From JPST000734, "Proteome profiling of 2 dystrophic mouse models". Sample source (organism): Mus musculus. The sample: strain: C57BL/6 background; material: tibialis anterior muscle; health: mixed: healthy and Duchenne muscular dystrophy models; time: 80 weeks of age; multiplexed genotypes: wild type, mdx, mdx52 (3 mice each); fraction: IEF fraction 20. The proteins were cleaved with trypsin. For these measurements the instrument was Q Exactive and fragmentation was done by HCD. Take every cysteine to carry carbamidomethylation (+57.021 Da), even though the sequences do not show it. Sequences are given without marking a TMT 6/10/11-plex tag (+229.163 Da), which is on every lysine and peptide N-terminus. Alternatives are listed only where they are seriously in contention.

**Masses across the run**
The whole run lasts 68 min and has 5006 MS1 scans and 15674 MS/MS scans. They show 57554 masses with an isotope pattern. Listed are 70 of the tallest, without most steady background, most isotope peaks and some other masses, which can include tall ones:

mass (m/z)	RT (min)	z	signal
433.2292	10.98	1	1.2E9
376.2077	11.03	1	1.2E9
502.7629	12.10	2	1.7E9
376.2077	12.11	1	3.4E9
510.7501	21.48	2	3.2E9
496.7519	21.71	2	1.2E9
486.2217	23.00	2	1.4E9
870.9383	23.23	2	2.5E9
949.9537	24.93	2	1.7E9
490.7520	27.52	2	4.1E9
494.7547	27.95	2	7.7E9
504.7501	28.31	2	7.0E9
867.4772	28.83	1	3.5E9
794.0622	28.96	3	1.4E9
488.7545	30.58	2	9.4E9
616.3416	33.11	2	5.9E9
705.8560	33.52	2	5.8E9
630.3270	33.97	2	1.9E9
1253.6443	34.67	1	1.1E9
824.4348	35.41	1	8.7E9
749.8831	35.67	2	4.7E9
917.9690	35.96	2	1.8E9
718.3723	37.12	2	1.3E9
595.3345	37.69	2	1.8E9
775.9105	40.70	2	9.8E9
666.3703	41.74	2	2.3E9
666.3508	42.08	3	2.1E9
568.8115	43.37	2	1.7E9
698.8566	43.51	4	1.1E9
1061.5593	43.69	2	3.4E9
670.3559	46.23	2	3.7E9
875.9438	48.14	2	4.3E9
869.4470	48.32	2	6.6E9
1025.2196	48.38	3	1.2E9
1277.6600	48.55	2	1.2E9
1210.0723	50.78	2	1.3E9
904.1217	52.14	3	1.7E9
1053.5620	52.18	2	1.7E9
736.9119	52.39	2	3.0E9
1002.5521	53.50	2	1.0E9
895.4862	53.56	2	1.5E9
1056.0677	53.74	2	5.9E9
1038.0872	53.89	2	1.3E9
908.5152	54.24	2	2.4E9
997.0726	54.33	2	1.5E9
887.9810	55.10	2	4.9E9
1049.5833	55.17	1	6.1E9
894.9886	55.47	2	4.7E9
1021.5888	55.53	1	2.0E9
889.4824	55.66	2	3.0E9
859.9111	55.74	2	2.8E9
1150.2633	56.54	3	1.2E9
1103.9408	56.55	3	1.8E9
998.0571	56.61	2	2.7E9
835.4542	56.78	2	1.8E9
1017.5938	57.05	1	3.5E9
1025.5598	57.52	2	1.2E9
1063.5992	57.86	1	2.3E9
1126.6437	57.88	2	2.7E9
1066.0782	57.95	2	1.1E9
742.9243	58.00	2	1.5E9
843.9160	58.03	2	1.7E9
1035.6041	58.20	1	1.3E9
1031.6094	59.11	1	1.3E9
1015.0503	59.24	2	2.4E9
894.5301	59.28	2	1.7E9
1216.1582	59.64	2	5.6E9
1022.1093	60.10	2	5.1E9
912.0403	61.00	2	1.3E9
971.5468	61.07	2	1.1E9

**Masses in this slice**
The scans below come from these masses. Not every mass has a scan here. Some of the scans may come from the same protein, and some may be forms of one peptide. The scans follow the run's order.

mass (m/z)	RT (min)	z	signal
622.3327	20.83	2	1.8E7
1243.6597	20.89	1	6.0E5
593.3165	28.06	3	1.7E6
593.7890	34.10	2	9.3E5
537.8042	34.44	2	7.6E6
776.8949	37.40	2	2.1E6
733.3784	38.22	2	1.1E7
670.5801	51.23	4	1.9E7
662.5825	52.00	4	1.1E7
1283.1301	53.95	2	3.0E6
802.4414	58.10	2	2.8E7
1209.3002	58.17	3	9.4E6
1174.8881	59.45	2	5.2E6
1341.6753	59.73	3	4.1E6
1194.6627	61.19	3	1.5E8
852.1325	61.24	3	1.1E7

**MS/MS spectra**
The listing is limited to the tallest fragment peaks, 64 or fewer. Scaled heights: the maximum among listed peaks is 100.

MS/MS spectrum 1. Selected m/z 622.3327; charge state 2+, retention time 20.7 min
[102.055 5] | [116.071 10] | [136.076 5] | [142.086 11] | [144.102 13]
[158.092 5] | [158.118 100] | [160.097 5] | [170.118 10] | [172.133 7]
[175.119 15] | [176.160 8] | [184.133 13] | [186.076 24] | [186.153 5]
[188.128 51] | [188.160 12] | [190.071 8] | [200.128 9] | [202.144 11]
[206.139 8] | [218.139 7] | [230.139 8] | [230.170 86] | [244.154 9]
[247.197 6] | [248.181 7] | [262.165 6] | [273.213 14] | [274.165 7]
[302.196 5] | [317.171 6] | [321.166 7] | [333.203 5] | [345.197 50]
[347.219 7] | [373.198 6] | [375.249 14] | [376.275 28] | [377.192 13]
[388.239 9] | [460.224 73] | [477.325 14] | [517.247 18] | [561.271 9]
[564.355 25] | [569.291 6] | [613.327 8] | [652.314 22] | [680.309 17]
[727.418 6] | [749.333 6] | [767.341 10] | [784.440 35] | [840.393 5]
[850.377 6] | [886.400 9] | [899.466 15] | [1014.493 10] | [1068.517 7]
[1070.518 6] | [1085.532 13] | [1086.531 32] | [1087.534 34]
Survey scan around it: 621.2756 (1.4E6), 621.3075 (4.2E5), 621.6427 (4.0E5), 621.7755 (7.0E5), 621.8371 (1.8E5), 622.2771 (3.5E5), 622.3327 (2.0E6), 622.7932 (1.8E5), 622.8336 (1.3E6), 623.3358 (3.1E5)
Matches:
#1 DDGYSTK: 0.99
Protein: RNA-binding motif protein, X chromosome (Rbmx, Q9WV02) (or a close relative)
Annotation:
376.275  y1
477.325  y2
564.355  y3
727.418  y4
784.440  y5
899.466  y6
345.197  b1
460.224  b2
517.247  b3
680.309  b4
767.341  b5
749.333  b5-H2O
850.377  b6-H2O
652.314  a4
613.327  prec-H2O²⁺
136.076  imm(Y)
230.170  tag ion

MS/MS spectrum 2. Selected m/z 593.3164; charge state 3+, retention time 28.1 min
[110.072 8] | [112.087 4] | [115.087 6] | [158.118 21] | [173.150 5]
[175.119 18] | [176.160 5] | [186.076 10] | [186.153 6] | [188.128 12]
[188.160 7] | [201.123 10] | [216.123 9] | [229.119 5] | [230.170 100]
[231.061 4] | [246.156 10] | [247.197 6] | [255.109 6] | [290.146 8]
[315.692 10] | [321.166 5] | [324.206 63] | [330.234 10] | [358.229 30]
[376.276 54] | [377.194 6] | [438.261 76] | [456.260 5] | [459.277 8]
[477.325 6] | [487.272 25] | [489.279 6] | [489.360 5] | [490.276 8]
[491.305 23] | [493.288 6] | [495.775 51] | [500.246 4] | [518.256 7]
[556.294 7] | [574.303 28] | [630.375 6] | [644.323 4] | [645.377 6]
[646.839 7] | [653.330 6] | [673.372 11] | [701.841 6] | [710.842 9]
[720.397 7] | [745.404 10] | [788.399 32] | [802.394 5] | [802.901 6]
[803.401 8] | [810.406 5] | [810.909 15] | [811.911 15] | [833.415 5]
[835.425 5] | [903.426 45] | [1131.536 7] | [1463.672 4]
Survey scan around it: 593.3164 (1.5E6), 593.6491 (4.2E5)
Matches:
#1 QESVDDLDRDK: 0.99
Protein: Microtubule-associated serine/threonine-protein kinase 4 (Mast4, Q811L6)
Annotation:
376.276  y1
491.305  y2
246.156  y2²⁺
324.206  y3²⁺
438.261  y5²⁺
495.775  y6²⁺
358.229  b1
487.272  b2
574.303  b3
673.372  b4
788.399  b5
903.426  b6
1131.536  b8
644.323  b9²⁺
701.841  b10²⁺
630.375  y3-NH3
315.692  y3-NH3²⁺
745.404  y4-NH3
556.294  b3-H2O
330.234  a1
459.277  a2
645.377  a4
201.123  DL-CO internal
229.119  DL internal
231.061  DD internal
500.246  DLDR internal
112.087  imm(R-NH3)
230.170  tag ion

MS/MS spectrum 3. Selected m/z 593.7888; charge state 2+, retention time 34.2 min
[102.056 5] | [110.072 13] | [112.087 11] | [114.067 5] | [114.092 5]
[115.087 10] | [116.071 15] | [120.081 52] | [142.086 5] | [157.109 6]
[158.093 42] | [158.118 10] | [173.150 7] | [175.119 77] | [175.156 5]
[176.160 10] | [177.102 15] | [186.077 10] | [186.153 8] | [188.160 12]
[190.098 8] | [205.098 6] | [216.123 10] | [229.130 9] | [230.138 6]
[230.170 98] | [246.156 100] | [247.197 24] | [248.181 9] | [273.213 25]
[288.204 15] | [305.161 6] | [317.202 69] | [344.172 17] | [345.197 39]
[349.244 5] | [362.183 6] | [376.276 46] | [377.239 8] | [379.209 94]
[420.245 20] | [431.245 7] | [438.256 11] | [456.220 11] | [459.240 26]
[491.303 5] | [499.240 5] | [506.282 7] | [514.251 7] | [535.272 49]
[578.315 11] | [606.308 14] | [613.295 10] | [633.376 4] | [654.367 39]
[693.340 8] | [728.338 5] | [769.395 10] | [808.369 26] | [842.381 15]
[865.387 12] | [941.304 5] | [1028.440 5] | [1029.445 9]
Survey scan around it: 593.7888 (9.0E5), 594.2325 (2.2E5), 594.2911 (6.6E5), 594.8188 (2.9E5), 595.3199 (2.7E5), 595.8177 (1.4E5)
Matches:
#1 N[Deamidated]NFSDGFR: 0.99
Protein: Phosphatidylinositol-3-phosphatase SAC1 (Sacm1l, Q9EP69)
Annotation:
175.119  y1
379.209  y3
728.338  y6
842.381  y7
345.197  b1
459.240  b2
606.308  b3
693.340  b4
808.369  b5
865.387  b6
157.109  y1-H2O
158.093  y1-NH3
305.161  y2-NH3
362.183  y3-NH3
317.202  a1
431.245  a2
578.315  a3
177.102  GF-CO internal
205.098  GF internal
112.087  imm(R-NH3)
120.081  imm(F)
230.170  tag ion

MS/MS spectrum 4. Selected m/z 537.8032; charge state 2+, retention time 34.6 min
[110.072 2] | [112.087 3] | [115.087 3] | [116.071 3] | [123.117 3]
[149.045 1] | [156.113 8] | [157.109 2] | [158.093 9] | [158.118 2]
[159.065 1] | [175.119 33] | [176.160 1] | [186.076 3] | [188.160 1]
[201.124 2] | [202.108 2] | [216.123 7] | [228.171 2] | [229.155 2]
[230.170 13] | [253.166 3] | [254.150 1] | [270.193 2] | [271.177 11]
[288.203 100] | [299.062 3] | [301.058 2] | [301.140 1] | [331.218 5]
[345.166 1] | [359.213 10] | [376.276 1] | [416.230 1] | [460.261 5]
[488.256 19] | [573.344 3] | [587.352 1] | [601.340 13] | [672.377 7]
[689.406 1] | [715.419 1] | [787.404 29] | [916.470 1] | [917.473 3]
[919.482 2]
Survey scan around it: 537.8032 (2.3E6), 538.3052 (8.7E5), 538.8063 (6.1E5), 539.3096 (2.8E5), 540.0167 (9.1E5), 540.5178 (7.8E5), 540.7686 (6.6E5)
Matches:
#1 EELADLR: 0.98
Protein: Leucine-rich repeat flightless-interacting protein 2 (Lrrfip2, A0A668KLE1)
Annotation:
175.119  y1
288.203  y2
587.352  y5
359.213  b1
488.256  b2
601.340  b3
672.377  b4
787.404  b5
157.109  y1-H2O
158.093  y1-NH3
270.193  y2-H2O
271.177  y2-NH3
331.218  a1
460.261  a2
573.344  a3
112.087  imm(R-NH3)
230.170  tag ion

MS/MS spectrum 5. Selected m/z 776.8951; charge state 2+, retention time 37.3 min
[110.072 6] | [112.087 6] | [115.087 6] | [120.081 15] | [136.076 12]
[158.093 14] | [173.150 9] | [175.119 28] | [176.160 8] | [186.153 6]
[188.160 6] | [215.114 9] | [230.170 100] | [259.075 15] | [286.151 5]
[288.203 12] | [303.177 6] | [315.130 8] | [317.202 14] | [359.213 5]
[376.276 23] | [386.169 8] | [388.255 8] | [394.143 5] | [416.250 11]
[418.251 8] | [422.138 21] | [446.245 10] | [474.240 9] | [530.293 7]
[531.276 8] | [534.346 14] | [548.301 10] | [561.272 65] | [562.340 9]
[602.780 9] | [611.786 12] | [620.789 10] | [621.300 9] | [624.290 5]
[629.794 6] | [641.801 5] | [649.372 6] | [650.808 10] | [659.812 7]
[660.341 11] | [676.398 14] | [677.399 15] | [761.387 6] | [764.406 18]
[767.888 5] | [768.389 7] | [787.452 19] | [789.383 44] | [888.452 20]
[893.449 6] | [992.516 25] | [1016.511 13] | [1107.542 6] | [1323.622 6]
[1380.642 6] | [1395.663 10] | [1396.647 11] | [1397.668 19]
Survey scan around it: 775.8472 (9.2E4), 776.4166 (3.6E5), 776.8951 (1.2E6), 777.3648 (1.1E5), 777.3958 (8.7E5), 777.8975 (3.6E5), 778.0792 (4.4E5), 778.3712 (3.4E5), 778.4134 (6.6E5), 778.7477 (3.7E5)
Matches:
#1 SEDVEVQFSAGR: 0.99
Protein: Carnosine N-methyltransferase (Carnmt1, Q80UY1)
Annotation:
175.119  y1
303.177  y3
764.406  y7
893.449  y8
992.516  y9
1107.542  y10
317.202  b1
446.245  b2
561.272  b3
660.341  b4
789.383  b5
888.452  b6
1016.511  b7
158.093  y1-NH3
215.114  y2-NH3
286.151  y3-NH3
418.251  a2
761.387  a5
767.888  prec-H2O²⁺
768.389  prec-NH3²⁺
112.087  imm(R-NH3)
120.081  imm(F)
230.170  tag ion

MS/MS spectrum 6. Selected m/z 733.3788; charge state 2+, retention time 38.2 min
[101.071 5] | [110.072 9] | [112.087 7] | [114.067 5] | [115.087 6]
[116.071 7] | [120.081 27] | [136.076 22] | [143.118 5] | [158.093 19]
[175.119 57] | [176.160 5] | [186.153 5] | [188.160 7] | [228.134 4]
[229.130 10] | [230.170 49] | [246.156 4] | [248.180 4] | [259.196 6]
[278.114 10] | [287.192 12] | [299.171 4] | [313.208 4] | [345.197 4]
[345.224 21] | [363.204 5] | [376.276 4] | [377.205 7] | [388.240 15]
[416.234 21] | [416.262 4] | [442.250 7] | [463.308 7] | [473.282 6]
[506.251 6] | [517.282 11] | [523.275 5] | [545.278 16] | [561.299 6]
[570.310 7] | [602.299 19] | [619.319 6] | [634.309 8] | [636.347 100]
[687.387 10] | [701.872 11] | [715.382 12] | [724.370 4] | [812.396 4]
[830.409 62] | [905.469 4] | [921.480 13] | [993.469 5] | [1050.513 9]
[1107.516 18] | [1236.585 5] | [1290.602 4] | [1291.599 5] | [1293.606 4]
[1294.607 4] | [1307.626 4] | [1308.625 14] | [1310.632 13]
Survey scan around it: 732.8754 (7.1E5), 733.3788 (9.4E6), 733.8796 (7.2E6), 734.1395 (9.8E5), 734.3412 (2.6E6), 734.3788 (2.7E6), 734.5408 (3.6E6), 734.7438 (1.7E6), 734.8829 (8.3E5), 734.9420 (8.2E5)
Matches:
#1 GEEGLDYGGLAR: 0.50
#2 GEEGLDYGGIAR: 0.50
Mass alone cannot separate the I and L versions.
Protein: NEDD4-like E3 ubiquitin-protein ligase WWP1 (Wwp1, Q8BZZ3) (or a close relative)
Annotation, assuming the first:
175.119  y1
246.156  y2
416.262  y4
473.282  y5
636.347  y6
921.480  y9
287.192  b1
416.234  b2
545.278  b3
602.299  b4
715.382  b5
830.409  b6
993.469  b7
1107.516  b9
158.093  y1-NH3
229.130  y2-NH3
619.319  y6-NH3
812.396  b6-H2O
259.196  a1
388.240  a2
517.282  a3
687.387  a5
724.370  prec-H2O²⁺
228.134  GGL internal
278.114  YGG internal
299.171  GGLA internal
112.087  imm(R-NH3)
136.076  imm(Y)
230.170  tag ion

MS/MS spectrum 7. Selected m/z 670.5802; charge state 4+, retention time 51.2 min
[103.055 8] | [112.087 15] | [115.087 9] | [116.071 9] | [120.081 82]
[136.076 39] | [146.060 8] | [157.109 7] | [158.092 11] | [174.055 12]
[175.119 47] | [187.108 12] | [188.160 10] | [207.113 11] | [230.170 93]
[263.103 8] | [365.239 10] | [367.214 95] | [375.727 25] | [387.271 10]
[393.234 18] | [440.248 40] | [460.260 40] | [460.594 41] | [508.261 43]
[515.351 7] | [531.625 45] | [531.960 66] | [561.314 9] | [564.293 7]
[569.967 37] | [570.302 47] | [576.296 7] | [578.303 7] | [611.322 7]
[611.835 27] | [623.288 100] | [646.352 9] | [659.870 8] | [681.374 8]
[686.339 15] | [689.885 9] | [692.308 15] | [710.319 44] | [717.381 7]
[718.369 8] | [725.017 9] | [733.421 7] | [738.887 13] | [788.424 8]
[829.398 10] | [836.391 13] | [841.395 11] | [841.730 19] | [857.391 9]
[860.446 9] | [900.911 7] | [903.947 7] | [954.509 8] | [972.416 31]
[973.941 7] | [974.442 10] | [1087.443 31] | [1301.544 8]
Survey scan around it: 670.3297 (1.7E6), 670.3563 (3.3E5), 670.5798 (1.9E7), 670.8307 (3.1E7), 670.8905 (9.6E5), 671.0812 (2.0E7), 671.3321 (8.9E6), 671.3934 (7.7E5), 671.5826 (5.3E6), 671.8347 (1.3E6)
Matches:
#1 YDDSFDDVDRTLEEW[Dioxidation]KR: 0.90
Protein: Mitogen-activated protein kinase 12 (Mapk12, O08911)
Annotation:
175.119  y1
375.727  y3²⁺
440.248  y4²⁺
561.314  y6²⁺
611.835  y7²⁺
689.885  y8²⁺
460.260  y8³⁺
531.625  y10³⁺
569.967  y11³⁺
686.339  y14³⁺
393.234  b1
508.261  b2
623.288  b3
710.319  b4
857.391  b5
972.416  b6
1087.443  b7
1301.544  b9
836.391  b12²⁺
900.911  b13²⁺
157.109  y1-H2O
158.092  y1-NH3
515.351  y2-NH3
733.421  y3-NH3
367.214  y3-NH3²⁺
681.374  y8-NH3²⁺
738.887  y9-NH3²⁺
788.424  y10-NH3²⁺
692.308  b4-H2O
365.239  a1
829.398  a5
263.103  FD internal
112.087  imm(R-NH3)
120.081  imm(F)
136.076  imm(Y)
230.170  tag ion
460.594  y8³⁺ M+1
531.960  y10³⁺ M+1
570.302  y11³⁺ M+1

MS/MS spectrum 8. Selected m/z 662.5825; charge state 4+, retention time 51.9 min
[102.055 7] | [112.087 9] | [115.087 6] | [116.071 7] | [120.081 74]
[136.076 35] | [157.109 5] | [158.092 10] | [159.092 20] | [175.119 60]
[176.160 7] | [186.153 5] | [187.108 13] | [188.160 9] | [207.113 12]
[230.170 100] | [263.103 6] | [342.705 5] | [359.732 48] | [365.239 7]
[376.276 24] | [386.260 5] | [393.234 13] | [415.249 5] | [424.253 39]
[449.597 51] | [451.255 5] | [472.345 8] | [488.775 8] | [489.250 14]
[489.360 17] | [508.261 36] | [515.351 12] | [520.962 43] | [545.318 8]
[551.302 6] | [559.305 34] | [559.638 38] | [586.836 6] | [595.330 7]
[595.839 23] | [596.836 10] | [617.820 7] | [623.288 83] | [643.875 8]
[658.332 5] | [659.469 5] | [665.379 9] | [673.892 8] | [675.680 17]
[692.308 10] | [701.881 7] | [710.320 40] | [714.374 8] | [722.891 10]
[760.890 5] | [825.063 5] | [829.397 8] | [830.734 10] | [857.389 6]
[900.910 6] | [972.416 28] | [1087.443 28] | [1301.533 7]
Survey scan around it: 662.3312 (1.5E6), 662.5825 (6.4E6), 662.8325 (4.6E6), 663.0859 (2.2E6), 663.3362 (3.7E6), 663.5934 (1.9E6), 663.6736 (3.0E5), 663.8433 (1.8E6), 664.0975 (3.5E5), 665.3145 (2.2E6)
Compared with scan 7, the neutral mass is about 31.99 Da lighter. The peaks in common include that scan's b3, b4, b5, b6, b7, b9, b13²⁺ and y1. Shifted by that mass, divided by the ion's charge: scan 7's y3²⁺ to 359.732, y4²⁺ to 424.253, y6²⁺ to 545.318, y7²⁺ to 595.839, y8²⁺ to 673.892.
Matches:
#1 YDDSFDDVDRTLEEWKR: 0.99
Protein: Mitogen-activated protein kinase 12 (Mapk12, O08911)
Annotation:
175.119  y1
359.732  y3²⁺
424.253  y4²⁺
488.775  y5²⁺
545.318  y6²⁺
595.839  y7²⁺
673.892  y8²⁺
449.597  y8³⁺
520.962  y10³⁺
559.305  y11³⁺
675.680  y14³⁺
393.234  b1
508.261  b2
623.288  b3
710.320  b4
857.389  b5
972.416  b6
1087.443  b7
1301.533  b9
900.910  b13²⁺
825.063  b16³⁺
157.109  y1-H2O
158.092  y1-NH3
515.351  y2-NH3
415.249  y4-H2O²⁺
586.836  y7-H2O²⁺
665.379  y8-NH3²⁺
722.891  y9-NH3²⁺
692.308  b4-H2O
365.239  a1
829.397  a5
658.332  prec-NH3⁴⁺
263.103  FD internal
102.055  imm(E)
112.087  imm(R-NH3)
120.081  imm(F)
136.076  imm(Y)
159.092  imm(W)
230.170  tag ion
559.638  y11³⁺ M+1

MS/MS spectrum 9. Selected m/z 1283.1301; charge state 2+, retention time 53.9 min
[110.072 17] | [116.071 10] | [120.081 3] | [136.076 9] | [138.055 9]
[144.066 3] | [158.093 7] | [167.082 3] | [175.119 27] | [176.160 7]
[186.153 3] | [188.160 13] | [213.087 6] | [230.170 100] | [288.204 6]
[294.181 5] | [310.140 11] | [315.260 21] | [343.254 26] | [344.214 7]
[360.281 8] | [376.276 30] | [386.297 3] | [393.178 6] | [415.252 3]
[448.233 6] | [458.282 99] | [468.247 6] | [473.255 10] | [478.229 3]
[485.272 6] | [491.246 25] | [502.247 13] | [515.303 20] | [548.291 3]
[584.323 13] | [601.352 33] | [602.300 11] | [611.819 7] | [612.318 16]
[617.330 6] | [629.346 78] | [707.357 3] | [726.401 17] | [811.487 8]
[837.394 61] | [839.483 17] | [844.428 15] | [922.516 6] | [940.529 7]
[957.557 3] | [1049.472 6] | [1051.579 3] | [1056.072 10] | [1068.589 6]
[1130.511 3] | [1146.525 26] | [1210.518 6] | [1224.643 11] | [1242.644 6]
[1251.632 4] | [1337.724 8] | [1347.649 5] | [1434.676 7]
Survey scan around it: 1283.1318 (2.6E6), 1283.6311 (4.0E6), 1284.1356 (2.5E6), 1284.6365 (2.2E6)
Matches:
#1 LDGNPLTQSSLPPDM[Oxidation]YE[Methyl]CLR: 0.60
#2 LDGNPLTQSSLPPD[Methyl]M[Oxidation]YECLR: 0.15
#3 LDGNPLTQSSLP[Oxidation]PDMYE[Methyl]CLR: 0.05
#4 LDGNPLTQSSLPP[Oxidation]DMYE[Methyl]CLR: 0.05
#5 something else: 0.15
The peaks do not settle the modification site.
Protein: Lumican (Lum, P51885)
Annotation, assuming the first:
175.119  y1
288.204  y2
448.233  y3
1210.518  y9
343.254  b1
458.282  b2
515.303  b3
629.346  b4
726.401  b5
839.483  b6
940.529  b7
1068.589  b8
1242.644  b10
158.093  y1-NH3
837.394  y6-CH4SO
1049.472  y8-CH4SO
1146.525  y9-CH4SO
612.318  b4-NH3
922.516  b7-H2O
1224.643  b10-H2O
1337.724  b11-H2O
315.260  a1
601.352  a4
811.487  a6
213.087  PD internal
310.140  PPD internal
136.076  imm(Y)
230.170  tag ion

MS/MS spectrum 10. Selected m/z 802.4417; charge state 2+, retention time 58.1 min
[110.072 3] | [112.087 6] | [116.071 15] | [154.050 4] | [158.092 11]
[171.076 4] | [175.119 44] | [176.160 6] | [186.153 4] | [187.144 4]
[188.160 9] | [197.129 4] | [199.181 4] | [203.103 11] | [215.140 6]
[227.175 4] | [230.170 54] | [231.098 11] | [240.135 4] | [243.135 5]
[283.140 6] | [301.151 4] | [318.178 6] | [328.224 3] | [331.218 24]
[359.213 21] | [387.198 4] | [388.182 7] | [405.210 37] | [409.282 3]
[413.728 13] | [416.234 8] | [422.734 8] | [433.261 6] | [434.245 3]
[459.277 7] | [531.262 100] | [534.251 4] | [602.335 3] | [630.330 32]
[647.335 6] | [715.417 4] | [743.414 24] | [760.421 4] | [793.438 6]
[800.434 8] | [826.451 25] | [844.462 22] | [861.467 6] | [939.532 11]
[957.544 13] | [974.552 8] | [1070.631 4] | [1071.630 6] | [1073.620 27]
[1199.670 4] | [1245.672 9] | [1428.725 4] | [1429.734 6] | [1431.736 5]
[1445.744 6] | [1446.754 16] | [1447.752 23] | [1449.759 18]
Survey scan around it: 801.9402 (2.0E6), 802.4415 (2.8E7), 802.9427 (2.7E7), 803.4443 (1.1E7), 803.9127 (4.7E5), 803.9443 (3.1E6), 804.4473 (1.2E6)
Matches:
#1 EGDVLTLLESE[Methyl]R: 0.90
Protein: Small ribosomal subunit protein eS28 (Rps28, P62858)
Annotation:
175.119  y1
318.178  y2
405.210  y3
534.251  y4
647.335  y5
760.421  y6
861.467  y7
974.552  y8
1073.620  y9
1245.672  y11
359.213  b1
416.234  b2
531.262  b3
630.330  b4
743.414  b5
844.462  b6
957.544  b7
1070.631  b8
1199.670  b9
158.092  y1-NH3
301.151  y2-NH3
387.198  y3-H2O
388.182  y3-NH3
826.451  b6-H2O
939.532  b7-H2O
331.218  a1
602.335  a4
715.417  a5
793.438  prec-H2O²⁺
187.144  LT-CO internal
197.129  LT-H2O internal
199.181  LL-CO internal
203.103  SE[Methyl]-CO internal
215.140  LT internal
227.175  LL internal
231.098  SE[Methyl] internal
243.135  LE internal
328.224  LTL internal
112.087  imm(R-NH3)
230.170  tag ion

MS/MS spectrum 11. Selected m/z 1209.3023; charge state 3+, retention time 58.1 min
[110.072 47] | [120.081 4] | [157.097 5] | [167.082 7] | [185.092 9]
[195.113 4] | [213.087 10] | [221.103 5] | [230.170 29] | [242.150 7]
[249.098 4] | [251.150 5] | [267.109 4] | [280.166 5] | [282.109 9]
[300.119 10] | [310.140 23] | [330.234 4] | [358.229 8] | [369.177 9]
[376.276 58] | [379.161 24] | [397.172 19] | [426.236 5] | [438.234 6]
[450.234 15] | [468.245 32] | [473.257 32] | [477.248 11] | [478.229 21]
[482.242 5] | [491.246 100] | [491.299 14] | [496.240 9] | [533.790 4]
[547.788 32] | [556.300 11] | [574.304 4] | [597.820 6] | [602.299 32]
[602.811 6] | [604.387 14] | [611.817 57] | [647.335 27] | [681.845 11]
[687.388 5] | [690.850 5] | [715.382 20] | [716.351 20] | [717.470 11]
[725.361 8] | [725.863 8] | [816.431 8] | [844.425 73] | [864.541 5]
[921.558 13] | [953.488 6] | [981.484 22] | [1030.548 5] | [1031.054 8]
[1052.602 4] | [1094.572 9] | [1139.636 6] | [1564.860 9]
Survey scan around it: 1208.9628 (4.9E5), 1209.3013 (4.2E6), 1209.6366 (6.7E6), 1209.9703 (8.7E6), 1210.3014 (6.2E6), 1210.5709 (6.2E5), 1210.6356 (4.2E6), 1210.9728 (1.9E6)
Matches:
#1 QDEIEHLQASSVPPDSVPSLQSMGFLLDK: 0.99
Protein: Pre-B-cell leukemia transcription factor-interacting protein 1 (Pbxip1, Q3TVI8)
Annotation:
376.276  y1
491.299  y2
604.387  y3
717.470  y4
864.541  y5
921.558  y6
1052.602  y7
1139.636  y8
1564.860  y12
1030.548  y17²⁺
358.229  b1
473.257  b2
602.299  b3
715.382  b4
844.425  b5
981.484  b6
491.246  b6²⁺
1094.572  b7
547.788  b7²⁺
611.817  b8²⁺
647.335  b9²⁺
690.850  b10²⁺
482.242  b6-H2O²⁺
602.811  b8-H2O²⁺
681.845  b10-H2O²⁺
725.361  b11-H2O²⁺
330.234  a1
574.304  a3
687.388  a4
816.431  a5
953.488  a6
157.097  PS-CO internal
167.082  PS-H2O internal
185.092  PS internal
195.113  PP internal
213.087  PD internal
242.150  LQ internal
249.098  EH-H2O internal
251.150  HL internal
267.109  EH internal
282.109  PDS-H2O internal
300.119  PDS internal
310.140  PPD internal
397.172  PPDS internal
426.236  PSLQ internal
496.240  PPDSV internal
110.072  imm(H)
120.081  imm(F)
230.170  tag ion
725.863  b11-H2O²⁺ M+1
1031.054  y17²⁺ M+1

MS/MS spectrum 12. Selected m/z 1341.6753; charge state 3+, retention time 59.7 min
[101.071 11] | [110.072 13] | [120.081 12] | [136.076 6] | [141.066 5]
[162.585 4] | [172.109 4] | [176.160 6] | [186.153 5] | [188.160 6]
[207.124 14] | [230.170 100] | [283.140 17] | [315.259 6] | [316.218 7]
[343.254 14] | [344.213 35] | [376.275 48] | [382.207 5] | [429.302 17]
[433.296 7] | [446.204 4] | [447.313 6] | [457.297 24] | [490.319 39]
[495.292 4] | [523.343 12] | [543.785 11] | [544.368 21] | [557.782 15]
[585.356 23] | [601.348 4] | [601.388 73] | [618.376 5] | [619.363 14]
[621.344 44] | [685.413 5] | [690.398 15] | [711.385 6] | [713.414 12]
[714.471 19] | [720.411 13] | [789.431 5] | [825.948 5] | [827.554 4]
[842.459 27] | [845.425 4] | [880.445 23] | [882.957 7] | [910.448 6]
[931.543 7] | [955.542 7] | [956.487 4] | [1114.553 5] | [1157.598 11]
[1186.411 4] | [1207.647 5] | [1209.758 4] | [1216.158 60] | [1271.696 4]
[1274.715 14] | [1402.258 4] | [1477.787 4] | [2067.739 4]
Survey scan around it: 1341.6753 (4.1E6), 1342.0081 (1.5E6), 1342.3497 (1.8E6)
Matches:
#1 LYDVCPHVSDSGLFFDDSYGFYPGQVLIGPAK picked at isotope +1: 0.75
#2 LYDVCPHVSDSGLFFDDSYGFYPGQ[Deamidated]VLIGPAK: 0.15
A deamidated peptide is hard to tell from a heavier isotope of the unmodified one.
Protein: (E3-independent) E2 ubiquitin-conjugating enzyme UBE2O (Ube2o, Q6ZPJ3)
Annotation, assuming the first:
376.275  y1
447.313  y2
544.368  y3
601.388  y4
714.471  y5
827.554  y6
343.254  b1
621.344  b3
720.411  b4
880.445  b5
1114.553  b7
557.782  b7²⁺
910.448  b14²⁺
429.302  y2-H2O
315.259  a1
283.140  PGQ internal
382.207  PGQV internal
446.204  YPGQ internal
495.292  PGQVL internal
101.071  imm(Q)
110.072  imm(H)
120.081  imm(F)
136.076  imm(Y)
230.170  tag ion

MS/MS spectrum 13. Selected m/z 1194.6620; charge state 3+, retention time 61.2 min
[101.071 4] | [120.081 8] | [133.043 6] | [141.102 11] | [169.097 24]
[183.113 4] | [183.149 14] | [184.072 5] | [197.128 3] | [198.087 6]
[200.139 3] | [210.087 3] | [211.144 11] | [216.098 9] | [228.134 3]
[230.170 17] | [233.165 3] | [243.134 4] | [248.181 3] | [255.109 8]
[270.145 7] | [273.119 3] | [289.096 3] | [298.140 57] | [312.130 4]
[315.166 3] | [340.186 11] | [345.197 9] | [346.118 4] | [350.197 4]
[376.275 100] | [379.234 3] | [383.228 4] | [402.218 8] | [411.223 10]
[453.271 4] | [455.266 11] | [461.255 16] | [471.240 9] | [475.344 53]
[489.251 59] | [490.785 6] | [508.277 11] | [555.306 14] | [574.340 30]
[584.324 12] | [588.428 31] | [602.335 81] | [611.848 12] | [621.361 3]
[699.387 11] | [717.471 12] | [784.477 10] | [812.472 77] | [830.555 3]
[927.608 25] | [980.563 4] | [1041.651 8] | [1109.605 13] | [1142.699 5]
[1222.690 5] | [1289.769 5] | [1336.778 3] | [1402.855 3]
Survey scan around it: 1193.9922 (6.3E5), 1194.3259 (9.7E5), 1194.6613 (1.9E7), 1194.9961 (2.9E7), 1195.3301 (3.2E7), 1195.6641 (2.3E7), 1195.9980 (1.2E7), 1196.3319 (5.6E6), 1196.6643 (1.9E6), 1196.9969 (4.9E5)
Matches:
#1 DGSIPLPAEILAGGCAGGSQVIFTNPLEIVK: 0.99
Protein: Electrogenic aspartate/glutamate antiporter SLC25A12, mitochondrial (Slc25a12, Q8BH59)
Annotation:
376.275  y1
475.344  y2
588.428  y3
717.471  y4
830.555  y5
927.608  y6
1041.651  y7
1142.699  y8
1289.769  y9
1402.855  y10
345.197  b1
402.218  b2
489.251  b3
602.335  b4
699.387  b5
812.472  b6
980.563  b8
1109.605  b9
1222.690  b10
471.240  b3-H2O
584.324  b4-H2O
461.255  a3
574.340  a4
784.477  a6
141.102  PA-CO internal
169.097  PA internal
183.149  IP-CO internal
198.087  SQ-H2O internal
200.139  QV-CO internal
211.144  IP internal
216.098  SQ internal
228.134  QV internal
243.134  EI internal
255.109  GSQ-H2O internal
273.119  GSQ internal
289.096  GCA internal
298.140  PAE internal
315.166  SQV internal
340.186  PLE internal
346.118  AGGC internal
379.234  PLPA internal
411.223  LPAE internal
453.271  PLEI internal
508.277  PLPAE internal
621.361  PLPAEI internal
101.071  imm(Q)
120.081  imm(F)
133.043  imm(C(cam))
230.170  tag ion

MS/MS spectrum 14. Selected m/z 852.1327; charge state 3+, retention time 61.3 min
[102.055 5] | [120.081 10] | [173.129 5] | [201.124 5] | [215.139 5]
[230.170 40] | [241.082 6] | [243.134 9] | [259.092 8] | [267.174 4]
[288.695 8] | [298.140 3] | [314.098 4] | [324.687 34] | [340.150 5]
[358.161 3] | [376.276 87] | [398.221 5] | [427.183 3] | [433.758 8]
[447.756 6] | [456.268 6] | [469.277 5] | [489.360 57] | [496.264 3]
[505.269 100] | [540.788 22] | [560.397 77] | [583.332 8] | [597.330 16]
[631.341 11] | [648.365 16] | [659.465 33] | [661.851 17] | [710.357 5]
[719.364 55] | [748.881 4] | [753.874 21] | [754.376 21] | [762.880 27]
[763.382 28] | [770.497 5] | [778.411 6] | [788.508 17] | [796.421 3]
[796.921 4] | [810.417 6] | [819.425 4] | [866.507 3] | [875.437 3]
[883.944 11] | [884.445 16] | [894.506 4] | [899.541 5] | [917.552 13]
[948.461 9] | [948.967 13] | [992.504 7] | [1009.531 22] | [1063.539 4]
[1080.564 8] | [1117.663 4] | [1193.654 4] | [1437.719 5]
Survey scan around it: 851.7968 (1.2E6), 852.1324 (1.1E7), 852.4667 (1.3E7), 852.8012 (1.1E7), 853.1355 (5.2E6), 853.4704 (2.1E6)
Matches:
#1 FRDFVDALEDSLEEVALK: 0.99
Protein: Pre-B-cell leukemia transcription factor-interacting protein 1 (Pbxip1, Q3TVI8)
Annotation:
376.276  y1
489.360  y2
560.397  y3
659.465  y4
788.508  y5
917.552  y6
1117.663  y8
267.174  b2²⁺
648.365  b3
324.687  b3²⁺
398.221  b4²⁺
894.506  b5
447.756  b5²⁺
1009.531  b6
505.269  b6²⁺
1080.564  b7
540.788  b7²⁺
1193.654  b8
597.330  b8²⁺
661.851  b9²⁺
1437.719  b10
719.364  b10²⁺
762.880  b11²⁺
819.425  b12²⁺
883.944  b13²⁺
948.461  b14²⁺
770.497  y5-H2O
899.541  y6-H2O
631.341  b3-NH3
778.411  b4-NH3
992.504  b6-NH3
496.264  b6-H2O²⁺
1063.539  b7-NH3
710.357  b10-H2O²⁺
753.874  b11-H2O²⁺
810.417  b12-H2O²⁺
875.437  b13-NH3²⁺
866.507  a5
173.129  SL-CO internal
201.124  SL internal
215.139  LE-CO internal
241.082  EE-H2O internal
243.134  LE internal
259.092  EE internal
340.150  LED-H2O internal
358.161  LED internal
102.055  imm(E)
120.081  imm(F)
230.170  tag ion
754.376  b11-H2O²⁺ M+1
763.382  b11²⁺ M+1
884.445  b13²⁺ M+1
948.967  b14²⁺ M+1

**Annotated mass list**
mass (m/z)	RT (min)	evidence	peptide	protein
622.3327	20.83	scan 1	DDGYSTK	Rbmx (or a close relative)
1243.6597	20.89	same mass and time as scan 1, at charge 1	DDGYSTK	Rbmx (or a close relative)
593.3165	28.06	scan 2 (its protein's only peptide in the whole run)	QESVDDLDRDK	Mast4 (rests on one peptide)
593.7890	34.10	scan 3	N[Deamidated]NFSDGFR	Sacm1l
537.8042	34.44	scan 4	EELADLR	Lrrfip2
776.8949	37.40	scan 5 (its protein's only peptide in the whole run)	SEDVEVQFSAGR	Carnmt1 (rests on one peptide)
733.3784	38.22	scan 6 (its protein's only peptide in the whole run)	GEEGLDYGGLAR (I or L uncertain)	Wwp1 (or a close relative) (rests on one peptide)
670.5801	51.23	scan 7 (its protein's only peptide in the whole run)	YDDSFDDVDRTLEEW[Dioxidation]KR	Mapk12 (rests on one peptide)
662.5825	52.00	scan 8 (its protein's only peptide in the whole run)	YDDSFDDVDRTLEEWKR	Mapk12 (rests on one peptide)
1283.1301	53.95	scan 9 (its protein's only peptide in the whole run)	LDGNPLTQSSLPPDM[Oxidation]YE[Methyl]CLR (site uncertain)	Lum (rests on one peptide)
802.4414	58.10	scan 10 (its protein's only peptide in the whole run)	EGDVLTLLESE[Methyl]R	Rps28 (rests on one peptide)
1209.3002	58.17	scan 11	QDEIEHLQASSVPPDSVPSLQSMGFLLDK	Pbxip1
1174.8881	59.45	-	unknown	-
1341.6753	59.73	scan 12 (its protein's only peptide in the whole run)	LYDVCPHVSDSGLFFDDSYGFYPGQVLIGPAK picked at isotope +1 (uncertain)	Ube2o (rests on one peptide)
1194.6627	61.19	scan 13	DGSIPLPAEILAGGCAGGSQVIFTNPLEIVK	Slc25a12
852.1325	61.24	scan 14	FRDFVDALEDSLEEVALK	Pbxip1

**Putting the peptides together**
- Scans 11 and 14: 2 peptides of Pre-B-cell leukemia transcription factor-interacting protein 1 (Pbxip1, Q3TVI8). These scans cover residues 246-274 and 652-669 of its 727 residues.